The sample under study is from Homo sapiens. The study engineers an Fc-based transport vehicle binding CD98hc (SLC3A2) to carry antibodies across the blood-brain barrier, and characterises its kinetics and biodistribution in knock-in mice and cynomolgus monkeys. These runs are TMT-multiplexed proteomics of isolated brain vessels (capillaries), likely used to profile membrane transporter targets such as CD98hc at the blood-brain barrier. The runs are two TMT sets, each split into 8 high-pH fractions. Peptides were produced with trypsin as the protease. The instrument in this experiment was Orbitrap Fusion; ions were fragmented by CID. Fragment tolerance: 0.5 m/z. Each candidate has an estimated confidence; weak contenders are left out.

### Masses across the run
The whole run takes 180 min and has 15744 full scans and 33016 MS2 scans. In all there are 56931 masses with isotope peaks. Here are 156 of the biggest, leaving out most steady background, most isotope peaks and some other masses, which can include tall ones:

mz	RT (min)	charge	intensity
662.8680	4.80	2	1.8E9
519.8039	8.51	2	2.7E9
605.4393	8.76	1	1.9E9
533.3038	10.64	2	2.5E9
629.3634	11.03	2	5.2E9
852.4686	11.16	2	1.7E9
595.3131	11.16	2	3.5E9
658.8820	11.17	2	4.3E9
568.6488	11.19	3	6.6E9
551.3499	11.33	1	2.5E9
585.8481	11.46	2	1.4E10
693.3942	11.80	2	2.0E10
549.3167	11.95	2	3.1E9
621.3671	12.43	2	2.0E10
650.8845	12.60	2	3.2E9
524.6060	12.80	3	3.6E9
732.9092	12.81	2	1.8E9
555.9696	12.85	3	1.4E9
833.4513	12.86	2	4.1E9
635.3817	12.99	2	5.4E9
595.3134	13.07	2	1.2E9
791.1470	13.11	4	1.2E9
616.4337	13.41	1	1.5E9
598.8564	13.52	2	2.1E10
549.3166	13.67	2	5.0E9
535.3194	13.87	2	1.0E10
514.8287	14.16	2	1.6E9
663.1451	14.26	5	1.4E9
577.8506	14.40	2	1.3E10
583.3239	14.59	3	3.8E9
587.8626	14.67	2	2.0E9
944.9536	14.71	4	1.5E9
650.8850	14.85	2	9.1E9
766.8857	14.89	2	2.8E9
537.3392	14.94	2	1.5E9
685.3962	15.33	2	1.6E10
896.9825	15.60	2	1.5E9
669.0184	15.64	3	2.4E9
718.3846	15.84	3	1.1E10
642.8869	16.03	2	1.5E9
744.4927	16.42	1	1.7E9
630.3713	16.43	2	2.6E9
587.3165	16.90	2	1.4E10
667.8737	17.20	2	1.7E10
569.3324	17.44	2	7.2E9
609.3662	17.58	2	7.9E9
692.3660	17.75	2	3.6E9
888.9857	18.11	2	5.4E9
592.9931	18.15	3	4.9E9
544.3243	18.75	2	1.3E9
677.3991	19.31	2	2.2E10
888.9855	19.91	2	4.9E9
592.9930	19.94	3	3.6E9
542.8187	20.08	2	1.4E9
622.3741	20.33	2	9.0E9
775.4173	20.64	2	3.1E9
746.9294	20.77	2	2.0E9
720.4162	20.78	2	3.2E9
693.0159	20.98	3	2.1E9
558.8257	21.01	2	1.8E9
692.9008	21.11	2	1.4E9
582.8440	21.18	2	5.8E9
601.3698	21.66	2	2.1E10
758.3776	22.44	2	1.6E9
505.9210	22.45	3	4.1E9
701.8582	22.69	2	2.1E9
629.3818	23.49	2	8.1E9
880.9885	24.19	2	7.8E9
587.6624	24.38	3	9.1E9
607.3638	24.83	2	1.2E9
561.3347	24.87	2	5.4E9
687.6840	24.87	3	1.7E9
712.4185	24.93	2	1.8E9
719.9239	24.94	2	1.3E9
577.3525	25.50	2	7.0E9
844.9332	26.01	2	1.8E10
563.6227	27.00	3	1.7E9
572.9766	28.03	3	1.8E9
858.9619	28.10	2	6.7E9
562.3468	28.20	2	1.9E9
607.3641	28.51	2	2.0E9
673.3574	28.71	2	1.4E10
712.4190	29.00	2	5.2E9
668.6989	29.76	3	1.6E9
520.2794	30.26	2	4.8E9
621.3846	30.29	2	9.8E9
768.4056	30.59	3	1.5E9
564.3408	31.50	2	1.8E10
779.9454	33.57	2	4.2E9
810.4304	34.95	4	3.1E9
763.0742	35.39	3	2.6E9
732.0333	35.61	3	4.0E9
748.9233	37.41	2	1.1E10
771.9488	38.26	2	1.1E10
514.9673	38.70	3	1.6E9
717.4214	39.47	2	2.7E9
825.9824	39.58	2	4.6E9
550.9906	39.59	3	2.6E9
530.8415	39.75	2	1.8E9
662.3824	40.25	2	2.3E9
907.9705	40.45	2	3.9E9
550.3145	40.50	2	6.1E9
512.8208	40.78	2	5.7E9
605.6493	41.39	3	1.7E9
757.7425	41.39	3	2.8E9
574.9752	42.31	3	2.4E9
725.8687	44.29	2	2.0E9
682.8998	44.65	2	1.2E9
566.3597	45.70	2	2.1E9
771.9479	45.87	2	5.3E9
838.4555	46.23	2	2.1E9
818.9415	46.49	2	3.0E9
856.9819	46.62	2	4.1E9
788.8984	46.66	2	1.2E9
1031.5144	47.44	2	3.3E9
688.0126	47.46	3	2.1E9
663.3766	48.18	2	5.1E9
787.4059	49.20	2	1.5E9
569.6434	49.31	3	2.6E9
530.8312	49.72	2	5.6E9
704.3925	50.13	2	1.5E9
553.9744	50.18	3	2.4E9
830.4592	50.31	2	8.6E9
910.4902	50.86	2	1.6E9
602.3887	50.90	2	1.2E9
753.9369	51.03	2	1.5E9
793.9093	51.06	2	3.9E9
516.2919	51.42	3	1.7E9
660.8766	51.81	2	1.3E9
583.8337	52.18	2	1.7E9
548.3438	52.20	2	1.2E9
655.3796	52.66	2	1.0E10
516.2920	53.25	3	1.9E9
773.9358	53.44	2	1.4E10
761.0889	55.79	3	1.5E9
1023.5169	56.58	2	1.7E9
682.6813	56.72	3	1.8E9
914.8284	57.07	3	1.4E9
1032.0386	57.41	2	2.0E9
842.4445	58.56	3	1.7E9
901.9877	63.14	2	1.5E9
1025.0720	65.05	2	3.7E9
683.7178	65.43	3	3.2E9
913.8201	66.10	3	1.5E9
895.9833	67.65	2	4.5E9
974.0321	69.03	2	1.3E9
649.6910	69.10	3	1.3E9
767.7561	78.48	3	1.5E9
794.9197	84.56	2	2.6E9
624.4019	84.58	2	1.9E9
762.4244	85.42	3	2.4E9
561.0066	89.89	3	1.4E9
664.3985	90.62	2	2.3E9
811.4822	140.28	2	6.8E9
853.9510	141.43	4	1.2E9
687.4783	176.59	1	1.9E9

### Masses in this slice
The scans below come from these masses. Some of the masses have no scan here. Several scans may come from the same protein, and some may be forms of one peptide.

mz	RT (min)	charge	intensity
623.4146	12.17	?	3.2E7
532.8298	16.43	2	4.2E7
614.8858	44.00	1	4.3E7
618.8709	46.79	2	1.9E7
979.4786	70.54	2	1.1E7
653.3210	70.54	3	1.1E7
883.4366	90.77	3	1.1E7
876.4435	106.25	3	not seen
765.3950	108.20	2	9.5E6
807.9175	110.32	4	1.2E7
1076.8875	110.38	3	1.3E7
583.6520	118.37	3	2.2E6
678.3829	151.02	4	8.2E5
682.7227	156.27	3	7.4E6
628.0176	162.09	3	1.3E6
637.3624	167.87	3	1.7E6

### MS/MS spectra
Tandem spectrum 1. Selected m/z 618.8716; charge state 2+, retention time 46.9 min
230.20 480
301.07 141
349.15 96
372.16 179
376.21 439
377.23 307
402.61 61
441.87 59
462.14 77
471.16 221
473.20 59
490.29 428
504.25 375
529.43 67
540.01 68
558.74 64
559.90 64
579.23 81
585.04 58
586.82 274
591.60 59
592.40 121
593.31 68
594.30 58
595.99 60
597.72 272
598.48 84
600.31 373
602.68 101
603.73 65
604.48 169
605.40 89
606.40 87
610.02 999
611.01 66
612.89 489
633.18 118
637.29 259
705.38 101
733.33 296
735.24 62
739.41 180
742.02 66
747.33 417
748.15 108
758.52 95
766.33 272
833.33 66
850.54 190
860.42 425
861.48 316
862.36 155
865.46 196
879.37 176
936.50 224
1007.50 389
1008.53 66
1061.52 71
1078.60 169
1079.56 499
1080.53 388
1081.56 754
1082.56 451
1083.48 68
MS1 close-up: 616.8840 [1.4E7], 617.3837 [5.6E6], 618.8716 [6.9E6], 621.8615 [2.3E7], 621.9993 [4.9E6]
Call: (tmt)-AAVEFNK(tmt) [confident]
Fragment annotation:
  301.07 b1
  372.16 b2
  376.21 y1
  471.16 b3
  473.20 y2-NH3
  490.29 y2
  600.31 b4
  610.02 precursor-H2O 2+
  637.29 y3
  747.33 b5
  748.15 b5 isotope
  766.33 y4
  833.33 a6
  865.46 y5
  936.50 y6

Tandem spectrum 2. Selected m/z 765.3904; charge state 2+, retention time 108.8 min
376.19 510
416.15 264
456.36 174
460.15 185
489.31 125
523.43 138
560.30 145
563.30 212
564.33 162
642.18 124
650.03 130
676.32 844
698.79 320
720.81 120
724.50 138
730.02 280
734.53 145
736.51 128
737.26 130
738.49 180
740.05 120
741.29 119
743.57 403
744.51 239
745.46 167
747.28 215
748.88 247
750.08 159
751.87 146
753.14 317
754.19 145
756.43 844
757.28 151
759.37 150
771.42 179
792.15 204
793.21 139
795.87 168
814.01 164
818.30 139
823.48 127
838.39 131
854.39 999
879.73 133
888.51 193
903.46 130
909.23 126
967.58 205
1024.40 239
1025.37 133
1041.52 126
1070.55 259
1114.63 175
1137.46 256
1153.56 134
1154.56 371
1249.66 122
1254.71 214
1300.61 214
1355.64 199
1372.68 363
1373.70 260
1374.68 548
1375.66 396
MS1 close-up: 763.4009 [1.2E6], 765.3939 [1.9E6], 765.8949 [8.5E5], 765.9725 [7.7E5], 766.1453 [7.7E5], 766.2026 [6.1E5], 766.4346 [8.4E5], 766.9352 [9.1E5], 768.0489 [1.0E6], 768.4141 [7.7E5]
Call: (tmt)-TETDFSNLFAR [fairly confident]
Fragment annotation:
  376.19 y3-NH3
  460.15 b2
  676.32 b4
  756.43 precursor-H2O 2+
  823.48 b5
  854.39 y7
  1024.40 b7
  1025.37 b7 isotope
  1070.55 y9
  1137.46 b8
  1355.64 b10

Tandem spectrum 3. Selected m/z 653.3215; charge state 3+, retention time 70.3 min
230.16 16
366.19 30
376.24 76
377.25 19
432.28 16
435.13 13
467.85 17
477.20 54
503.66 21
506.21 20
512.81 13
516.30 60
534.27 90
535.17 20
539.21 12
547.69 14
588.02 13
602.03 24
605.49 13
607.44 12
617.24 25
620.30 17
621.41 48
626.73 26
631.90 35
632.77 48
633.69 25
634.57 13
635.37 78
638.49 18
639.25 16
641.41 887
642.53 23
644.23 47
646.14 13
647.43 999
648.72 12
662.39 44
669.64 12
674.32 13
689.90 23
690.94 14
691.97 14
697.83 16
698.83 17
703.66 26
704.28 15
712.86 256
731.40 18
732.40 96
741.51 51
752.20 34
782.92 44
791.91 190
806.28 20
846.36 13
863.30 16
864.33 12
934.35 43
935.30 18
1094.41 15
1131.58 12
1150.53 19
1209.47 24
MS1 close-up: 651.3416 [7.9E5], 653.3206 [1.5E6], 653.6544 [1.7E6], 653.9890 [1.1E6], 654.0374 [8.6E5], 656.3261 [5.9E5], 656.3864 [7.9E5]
Call: (tmt)-FENWGAC(cam)DGGTGTK(tmt) [confident]
Fragment annotation:
  376.24 y1
  477.20 y2
  503.66 y8-H2O 2+
  516.30 y3-H2O
  534.27 y3
  535.17 y3 isotope
  617.24 y4-H2O
  635.37 y4
  647.43 precursor-H2O 3+
  662.39 b10 2+
  703.66 b11-H2O 2+
  712.86 b11 2+
  732.40 b12-H2O 2+ or y6-NH3
  741.51 b12 2+
  791.91 b13 2+
  806.28 b4
  934.35 b6
  935.30 b6 isotope
  1209.47 b8

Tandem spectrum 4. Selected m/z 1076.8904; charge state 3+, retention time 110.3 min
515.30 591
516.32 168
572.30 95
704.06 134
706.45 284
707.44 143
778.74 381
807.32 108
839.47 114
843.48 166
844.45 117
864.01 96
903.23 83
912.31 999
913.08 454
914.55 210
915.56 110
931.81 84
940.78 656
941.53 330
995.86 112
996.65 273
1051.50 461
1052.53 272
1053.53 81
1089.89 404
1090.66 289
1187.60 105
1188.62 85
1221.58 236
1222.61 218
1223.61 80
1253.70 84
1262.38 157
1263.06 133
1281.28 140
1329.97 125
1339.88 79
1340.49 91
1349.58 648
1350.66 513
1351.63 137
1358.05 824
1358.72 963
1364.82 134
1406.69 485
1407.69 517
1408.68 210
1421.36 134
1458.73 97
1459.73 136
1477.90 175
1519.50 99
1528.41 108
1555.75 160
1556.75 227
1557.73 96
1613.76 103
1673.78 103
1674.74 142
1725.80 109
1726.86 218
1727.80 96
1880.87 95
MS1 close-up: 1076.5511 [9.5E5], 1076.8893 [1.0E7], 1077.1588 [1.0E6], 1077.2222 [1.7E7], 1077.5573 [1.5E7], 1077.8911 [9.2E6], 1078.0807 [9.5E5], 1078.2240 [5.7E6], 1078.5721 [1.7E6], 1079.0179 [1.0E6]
Call: (tmt)-GLDGPP(ox)GPDGLQGPP(ox)GPP(ox)GTSSVAHGFLITR [leaning]
Fragment annotation:
  515.30 b3
  516.32 b3 isotope
  572.30 b4
  706.45 y6
  707.44 y6 isotope
  778.74 y15 2+
  807.32 y16 2+
  839.47 b7
  843.48 y7
  844.45 y7 isotope
  912.31 y18 2+
  914.55 y8
  915.56 y8 isotope
  940.78 y19 2+
  1051.50 b9
  1052.53 b9 isotope
  1089.89 y22 2+
  1187.60 y11
  1188.62 y11 isotope
  1221.58 b11
  1222.61 b11 isotope
  1262.38 b25 2+
  1349.58 b12
  1350.66 b12 isotope
  1358.05 y28 2+
  1406.69 b13
  1407.69 b13 isotope
  1458.73 y14
  1555.75 y15
  1673.78 b16
  1725.80 y17

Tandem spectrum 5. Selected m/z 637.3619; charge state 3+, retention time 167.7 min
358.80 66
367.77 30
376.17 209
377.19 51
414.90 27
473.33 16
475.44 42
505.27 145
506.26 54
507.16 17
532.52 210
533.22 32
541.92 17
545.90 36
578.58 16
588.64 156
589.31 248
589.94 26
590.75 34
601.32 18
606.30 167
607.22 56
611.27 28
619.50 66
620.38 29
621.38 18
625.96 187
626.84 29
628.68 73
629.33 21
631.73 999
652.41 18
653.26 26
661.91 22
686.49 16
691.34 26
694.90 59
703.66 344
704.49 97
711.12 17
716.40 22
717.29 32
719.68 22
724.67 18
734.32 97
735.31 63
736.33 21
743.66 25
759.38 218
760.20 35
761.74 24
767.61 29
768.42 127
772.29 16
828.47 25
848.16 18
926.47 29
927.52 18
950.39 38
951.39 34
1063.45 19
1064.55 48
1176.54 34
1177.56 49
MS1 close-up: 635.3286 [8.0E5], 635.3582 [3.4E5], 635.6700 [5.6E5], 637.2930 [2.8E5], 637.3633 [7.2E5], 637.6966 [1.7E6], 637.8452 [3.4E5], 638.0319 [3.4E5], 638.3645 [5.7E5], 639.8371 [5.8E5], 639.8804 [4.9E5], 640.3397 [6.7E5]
Call: (tmt)-EFIMAELIQTEK(tmt) [fairly confident] or (tmt)-EFIMAELLQTEK(tmt) [doubtful]
These differ only by I and L, which have the same mass.
Fragment annotation, taking the likeliest candidate:
  367.77 y4 2+
  376.17 y1
  377.19 y1 isotope
  505.27 y2
  532.52 b7 2+
  588.64 b8 2+
  606.30 y3
  607.22 y3 isotope
  631.73 precursor-H2O 3+
  703.66 b10 2+
  716.40 y4-H2O
  717.29 y4-NH3
  734.32 y4
  759.38 b11-H2O 2+ or b11-NH3 2+
  950.39 b6
  1063.45 b7
  1176.54 b8

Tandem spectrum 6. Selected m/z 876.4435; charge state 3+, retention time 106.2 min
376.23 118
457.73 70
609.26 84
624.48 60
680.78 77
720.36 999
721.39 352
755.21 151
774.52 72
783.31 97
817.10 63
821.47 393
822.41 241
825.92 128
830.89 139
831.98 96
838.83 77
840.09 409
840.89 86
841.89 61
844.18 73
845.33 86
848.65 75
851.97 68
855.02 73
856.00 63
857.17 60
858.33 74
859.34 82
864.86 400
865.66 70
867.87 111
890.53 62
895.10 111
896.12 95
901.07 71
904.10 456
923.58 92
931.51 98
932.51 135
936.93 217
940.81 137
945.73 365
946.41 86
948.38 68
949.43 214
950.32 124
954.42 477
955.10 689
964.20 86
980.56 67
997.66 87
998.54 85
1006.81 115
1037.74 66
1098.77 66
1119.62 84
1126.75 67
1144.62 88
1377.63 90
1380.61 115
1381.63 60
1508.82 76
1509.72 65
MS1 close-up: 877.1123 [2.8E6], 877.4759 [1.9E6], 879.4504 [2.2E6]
Call: SNELGDVGVHC(cam)VLQGLQTPSC(cam)K(tmt) [fairly confident]
Fragment annotation:
  376.23 y1
  624.48 y9 2+
  680.78 y10 2+
  720.36 y4
  721.39 y4 isotope
  755.21 b8-NH3 or b14 2+
  774.52 b15-H2O 2+
  783.31 b15 2+
  821.47 y5
  822.41 y5 isotope
  830.89 b16-H2O 2+
  840.09 b16 2+
  895.10 b17-H2O 2+
  904.10 b17 2+
  931.51 y6-H2O
  932.51 y6-NH3
  949.43 y6
  950.32 y6 isotope
  954.42 b18 2+
  997.66 y16-H2O 2+
  1006.81 y16 2+
  1119.62 y8
  1126.75 b21 2+
  1380.61 b13
  1381.63 b13 isotope
  1508.82 b14
  1509.72 b14 isotope

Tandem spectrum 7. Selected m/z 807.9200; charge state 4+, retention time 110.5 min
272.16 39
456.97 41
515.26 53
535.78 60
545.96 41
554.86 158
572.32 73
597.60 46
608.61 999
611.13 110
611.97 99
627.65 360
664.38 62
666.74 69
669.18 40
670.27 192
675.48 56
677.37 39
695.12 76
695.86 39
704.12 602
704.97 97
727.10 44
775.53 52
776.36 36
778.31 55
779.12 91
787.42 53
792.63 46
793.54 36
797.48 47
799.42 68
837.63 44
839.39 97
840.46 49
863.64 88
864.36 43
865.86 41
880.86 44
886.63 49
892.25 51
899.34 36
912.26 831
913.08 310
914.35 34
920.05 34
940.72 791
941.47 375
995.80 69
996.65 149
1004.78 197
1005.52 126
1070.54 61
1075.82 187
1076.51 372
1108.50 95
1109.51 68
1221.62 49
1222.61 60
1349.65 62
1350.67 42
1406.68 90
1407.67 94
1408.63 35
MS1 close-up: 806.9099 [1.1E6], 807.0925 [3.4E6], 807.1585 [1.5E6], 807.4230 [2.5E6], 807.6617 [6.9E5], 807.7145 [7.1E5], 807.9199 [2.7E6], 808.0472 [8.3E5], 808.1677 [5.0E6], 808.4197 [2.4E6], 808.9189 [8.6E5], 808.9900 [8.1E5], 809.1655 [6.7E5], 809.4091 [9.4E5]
Call: (tmt)-GLDGPP(ox)GPDGLQGPP(ox)GPP(ox)GTSSVAHGFLITR [doubtful]
Fragment annotation:
  515.26 b3
  554.86 b10 2+
  572.32 b4
  608.61 y18 3+
  627.65 y19 3+
  669.18 b5
  670.27 y20 3+
  704.12 b13 2+
  778.31 y15 2+
  837.63 b16 2+
  839.39 b7
  840.46 b7 isotope
  863.64 y17 2+
  912.26 y18 2+
  914.35 y8
  940.72 y19 2+
  1004.78 y20 2+
  1108.50 b10 or b22 2+
  1221.62 b11
  1349.65 b12
  1350.67 b12 isotope
  1406.68 b13
  1407.67 b13 isotope

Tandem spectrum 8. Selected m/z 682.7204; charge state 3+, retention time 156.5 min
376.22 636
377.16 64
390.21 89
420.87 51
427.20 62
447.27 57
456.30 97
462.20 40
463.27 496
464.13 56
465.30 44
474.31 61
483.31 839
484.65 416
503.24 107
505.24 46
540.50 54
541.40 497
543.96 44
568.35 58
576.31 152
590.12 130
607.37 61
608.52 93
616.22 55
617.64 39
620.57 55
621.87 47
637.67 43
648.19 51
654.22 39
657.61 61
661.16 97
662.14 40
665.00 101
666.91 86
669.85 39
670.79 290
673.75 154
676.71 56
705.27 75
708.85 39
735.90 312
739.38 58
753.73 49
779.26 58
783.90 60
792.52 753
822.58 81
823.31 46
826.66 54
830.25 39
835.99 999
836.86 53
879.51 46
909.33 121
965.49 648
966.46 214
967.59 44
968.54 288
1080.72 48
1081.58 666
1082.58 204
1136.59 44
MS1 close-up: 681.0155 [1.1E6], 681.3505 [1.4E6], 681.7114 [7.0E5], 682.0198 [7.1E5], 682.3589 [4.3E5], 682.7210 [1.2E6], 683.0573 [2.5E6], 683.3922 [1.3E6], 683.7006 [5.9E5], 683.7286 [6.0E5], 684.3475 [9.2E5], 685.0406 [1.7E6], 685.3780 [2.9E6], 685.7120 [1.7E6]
Call: (tmt)-GVPEDLAGLPEYLSK(tmt) [confident]
Fragment annotation:
  376.22 y1
  377.16 y1 isotope
  456.30 b7 2+
  463.27 y2
  464.13 y2 isotope
  483.31 b3
  484.65 b8 2+
  541.40 b9 2+
  568.35 y8 2+
  576.31 y3
  590.12 b10 2+
  735.90 b12 2+
  739.38 y4
  792.52 b13 2+
  835.99 b14 2+
  965.49 y6
  966.46 y6 isotope
  968.54 b8
  1081.58 b9
  1082.58 b9 isotope

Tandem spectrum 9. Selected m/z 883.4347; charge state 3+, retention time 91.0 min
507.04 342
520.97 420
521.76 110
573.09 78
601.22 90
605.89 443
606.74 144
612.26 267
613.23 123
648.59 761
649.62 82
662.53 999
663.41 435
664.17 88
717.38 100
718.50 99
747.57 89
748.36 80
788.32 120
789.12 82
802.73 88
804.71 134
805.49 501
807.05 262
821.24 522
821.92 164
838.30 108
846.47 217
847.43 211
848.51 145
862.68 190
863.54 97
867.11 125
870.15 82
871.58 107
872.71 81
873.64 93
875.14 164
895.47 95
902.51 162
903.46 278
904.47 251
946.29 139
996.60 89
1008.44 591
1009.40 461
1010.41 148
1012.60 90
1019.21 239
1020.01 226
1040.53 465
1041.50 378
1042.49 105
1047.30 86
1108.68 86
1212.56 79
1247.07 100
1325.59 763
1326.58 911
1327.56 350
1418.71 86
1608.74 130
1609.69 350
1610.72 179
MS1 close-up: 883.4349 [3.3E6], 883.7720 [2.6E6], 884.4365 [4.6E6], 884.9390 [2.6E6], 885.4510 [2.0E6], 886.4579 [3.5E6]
Call: (tmt)-GFP(ox)GLEGHP(ox)GLP(ox)GFP(ox)GPEGP(ox)P(ox)GPR [doubtful] or (tmt)-GFP(ox)GLEGHP(ox)GLP(ox)GFP(ox)GPEGPP(ox)GP(ox)R [doubtful]
Too few site-determining ions to place the modification firmly.
Fragment annotation, taking the likeliest candidate:
  520.97 b8 2+
  605.89 b10 2+
  612.26 y6
  613.23 y6 isotope
  662.53 b11 2+
  717.38 b5
  747.57 b13 2+
  788.32 y23 3+
  821.24 b14 2+
  838.30 y8
  846.47 b6
  873.64 y17 2+
  895.47 y9
  903.46 b7
  1008.44 y10
  1009.40 y10 isotope
  1019.21 b18 2+
  1040.53 b8
  1041.50 b8 isotope
  1212.56 y12
  1325.59 y13
  1418.71 b12-H2O
  1608.74 y16

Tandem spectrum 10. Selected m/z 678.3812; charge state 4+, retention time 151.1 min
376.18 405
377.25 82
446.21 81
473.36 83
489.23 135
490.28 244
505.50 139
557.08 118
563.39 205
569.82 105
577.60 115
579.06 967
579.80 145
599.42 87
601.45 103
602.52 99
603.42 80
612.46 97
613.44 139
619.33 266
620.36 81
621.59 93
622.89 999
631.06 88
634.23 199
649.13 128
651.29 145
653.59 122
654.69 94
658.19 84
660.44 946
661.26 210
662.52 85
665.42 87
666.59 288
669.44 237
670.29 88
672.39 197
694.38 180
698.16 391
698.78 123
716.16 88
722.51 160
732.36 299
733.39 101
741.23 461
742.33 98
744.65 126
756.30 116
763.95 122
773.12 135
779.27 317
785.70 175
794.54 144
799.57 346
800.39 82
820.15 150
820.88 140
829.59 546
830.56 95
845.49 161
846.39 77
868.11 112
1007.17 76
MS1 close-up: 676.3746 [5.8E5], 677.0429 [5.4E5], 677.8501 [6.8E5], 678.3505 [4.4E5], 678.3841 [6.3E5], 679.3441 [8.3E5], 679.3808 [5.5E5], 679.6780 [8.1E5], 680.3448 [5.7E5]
Call: (tmt)-RDPVALEDVYPIHMILENK(tmt) [confident]
Fragment annotation:
  376.18 y1
  377.25 y1 isotope
  490.28 y2
  563.39 b8 2+
  579.06 b13 3+
  619.33 y3
  620.36 y3 isotope
  622.89 b14 3+
  660.44 b15 3+
  662.52 y9 2+
  669.44 a4
  694.38 b10 2+
  698.16 b16 3+
  732.36 y4
  733.39 y4 isotope
  741.23 b17 3+
  779.27 b18 3+
  799.57 b12 2+
  845.49 y5
  846.39 y5 isotope
  868.11 b13 2+

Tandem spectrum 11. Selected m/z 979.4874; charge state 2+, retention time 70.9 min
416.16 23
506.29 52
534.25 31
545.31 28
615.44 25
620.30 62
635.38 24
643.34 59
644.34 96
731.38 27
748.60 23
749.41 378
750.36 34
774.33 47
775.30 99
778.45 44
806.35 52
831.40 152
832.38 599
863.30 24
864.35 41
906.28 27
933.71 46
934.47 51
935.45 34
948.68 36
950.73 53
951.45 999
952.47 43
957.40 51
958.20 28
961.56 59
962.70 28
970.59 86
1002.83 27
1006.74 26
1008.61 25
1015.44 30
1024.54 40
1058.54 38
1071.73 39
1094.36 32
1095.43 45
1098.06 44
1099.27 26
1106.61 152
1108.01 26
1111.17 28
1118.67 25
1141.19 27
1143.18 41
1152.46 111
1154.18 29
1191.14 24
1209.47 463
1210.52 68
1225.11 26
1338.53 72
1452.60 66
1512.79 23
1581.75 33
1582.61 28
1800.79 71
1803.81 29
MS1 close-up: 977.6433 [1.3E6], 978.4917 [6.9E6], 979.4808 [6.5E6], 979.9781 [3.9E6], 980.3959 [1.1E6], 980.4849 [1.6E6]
Same neutral mass as scan 3, at another charge. The peaks in common include scan 3's b4, b6, b8, y3 and y4.
Call: (tmt)-FENWGAC(cam)DGGTGTK(tmt) [fairly confident]
Fragment annotation:
  506.29 b2
  534.25 y3
  620.30 b3
  635.38 y4
  731.38 y6-H2O
  749.41 y6
  750.36 y6 isotope
  778.45 a4
  806.35 b4
  863.30 b5
  864.35 y7
  934.47 b6
  935.45 b6 isotope
  970.59 precursor-H2O 2+
  1024.54 y8
  1094.36 b7
  1095.43 y9
  1152.46 y10
  1209.47 b8
  1210.52 b8 isotope
  1338.53 y11
  1452.60 y12
  1581.75 y13
  1582.61 b13

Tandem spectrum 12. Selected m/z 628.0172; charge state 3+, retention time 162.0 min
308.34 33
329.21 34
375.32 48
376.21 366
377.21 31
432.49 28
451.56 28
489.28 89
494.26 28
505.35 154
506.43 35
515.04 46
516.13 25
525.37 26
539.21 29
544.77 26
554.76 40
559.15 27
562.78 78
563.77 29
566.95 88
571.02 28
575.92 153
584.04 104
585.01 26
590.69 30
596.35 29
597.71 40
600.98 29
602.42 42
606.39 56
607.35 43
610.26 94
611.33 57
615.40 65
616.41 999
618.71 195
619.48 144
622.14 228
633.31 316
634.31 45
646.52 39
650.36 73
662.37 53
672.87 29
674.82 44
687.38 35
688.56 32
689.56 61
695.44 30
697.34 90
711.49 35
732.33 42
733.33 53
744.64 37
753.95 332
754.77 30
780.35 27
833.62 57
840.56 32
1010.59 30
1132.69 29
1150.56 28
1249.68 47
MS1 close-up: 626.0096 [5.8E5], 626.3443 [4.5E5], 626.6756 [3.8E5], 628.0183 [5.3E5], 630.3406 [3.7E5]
Call: (tmt)-FLIEMADTVQEK(tmt) [confident]
Fragment annotation:
  376.21 y1
  505.35 y2
  506.43 y2 isotope
  525.37 b7 2+
  566.95 b8-H2O 2+ or y8-H2O 2+
  575.92 y8 2+ or b8 2+
  615.40 y3-H2O
  616.41 b9-H2O 2+ or y3-NH3
  622.14 precursor-H2O 3+
  633.31 y3
  634.31 y3 isotope
  689.56 b10 2+
  697.34 y10 2+
  833.62 y5
  1249.68 b9

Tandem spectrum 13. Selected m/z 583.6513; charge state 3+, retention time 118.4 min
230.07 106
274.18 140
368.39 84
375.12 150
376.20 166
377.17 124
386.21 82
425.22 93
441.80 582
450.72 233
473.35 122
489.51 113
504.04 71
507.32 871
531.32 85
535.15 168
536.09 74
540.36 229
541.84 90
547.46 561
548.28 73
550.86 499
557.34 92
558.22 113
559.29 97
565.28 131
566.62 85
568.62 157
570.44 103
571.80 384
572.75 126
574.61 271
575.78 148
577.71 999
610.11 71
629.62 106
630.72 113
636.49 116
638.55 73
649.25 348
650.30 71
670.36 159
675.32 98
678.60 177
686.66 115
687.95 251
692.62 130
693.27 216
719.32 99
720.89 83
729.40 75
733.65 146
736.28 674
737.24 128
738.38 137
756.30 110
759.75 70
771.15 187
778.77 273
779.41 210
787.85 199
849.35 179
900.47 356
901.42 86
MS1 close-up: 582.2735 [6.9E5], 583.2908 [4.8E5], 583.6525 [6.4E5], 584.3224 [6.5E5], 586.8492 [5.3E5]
Call: (tmt)-DVLLTELSNC(cam)TVR [confident]
Fragment annotation:
  274.18 y2
  375.12 y3
  425.22 y7 2+
  441.80 b6-H2O 2+
  450.72 b6 2+
  507.32 b7 2+
  535.15 y4
  536.09 y4 isotope
  540.36 y9 2+
  550.86 b8 2+
  557.34 b3
  577.71 precursor-H2O 3+
  649.25 y5
  650.30 y5 isotope
  670.36 b4
  687.95 b10 2+
  729.40 b11-H2O 2+
  736.28 y6
  737.24 y6 isotope
  738.38 b11 2+
  787.85 b12 2+
  849.35 y7
  900.47 b6
  901.42 b6 isotope

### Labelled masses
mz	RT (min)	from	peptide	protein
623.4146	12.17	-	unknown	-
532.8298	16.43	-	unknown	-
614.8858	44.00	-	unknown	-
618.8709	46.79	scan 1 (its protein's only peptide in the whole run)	(tmt)-AAVEFNK(tmt)	FKBP15 (rests on one peptide)
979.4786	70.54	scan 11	(tmt)-FENWGAC(cam)DGGTGTK(tmt)	MDK
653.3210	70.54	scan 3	(tmt)-FENWGAC(cam)DGGTGTK(tmt)	MDK
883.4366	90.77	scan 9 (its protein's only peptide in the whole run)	(tmt)-GFP(ox)GLEGHP(ox)GLP(ox)GFP(ox)GPEGP(ox)P(ox)GPR (only a guess)	COL4A5, if the peptide is right (rests on one peptide)
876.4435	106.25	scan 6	SNELGDVGVHC(cam)VLQGLQTPSC(cam)K(tmt)	RNH1
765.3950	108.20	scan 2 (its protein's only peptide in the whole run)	(tmt)-TETDFSNLFAR	GAD1 (rests on one peptide)
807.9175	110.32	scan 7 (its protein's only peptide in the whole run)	(tmt)-GLDGPP(ox)GPDGLQGPP(ox)GPP(ox)GTSSVAHGFLITR (only a guess)	COL4A5, if the peptide is right (rests on one peptide)
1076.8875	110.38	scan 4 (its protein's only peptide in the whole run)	(tmt)-GLDGPP(ox)GPDGLQGPP(ox)GPP(ox)GTSSVAHGFLITR (uncertain)	COL4A5, if the peptide is right (rests on one peptide)
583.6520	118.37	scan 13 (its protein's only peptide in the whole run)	(tmt)-DVLLTELSNC(cam)TVR	TBCC (rests on one peptide)
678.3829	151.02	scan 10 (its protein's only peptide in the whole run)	(tmt)-RDPVALEDVYPIHMILENK(tmt)	GTF3C1 (rests on one peptide)
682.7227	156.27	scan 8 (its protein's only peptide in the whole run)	(tmt)-GVPEDLAGLPEYLSK(tmt)	TRPV2 (rests on one peptide)
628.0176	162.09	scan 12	(tmt)-FLIEMADTVQEK(tmt)	PLCL1
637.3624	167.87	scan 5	(tmt)-EFIMAELIQTEK(tmt)	TRIO (or a close relative)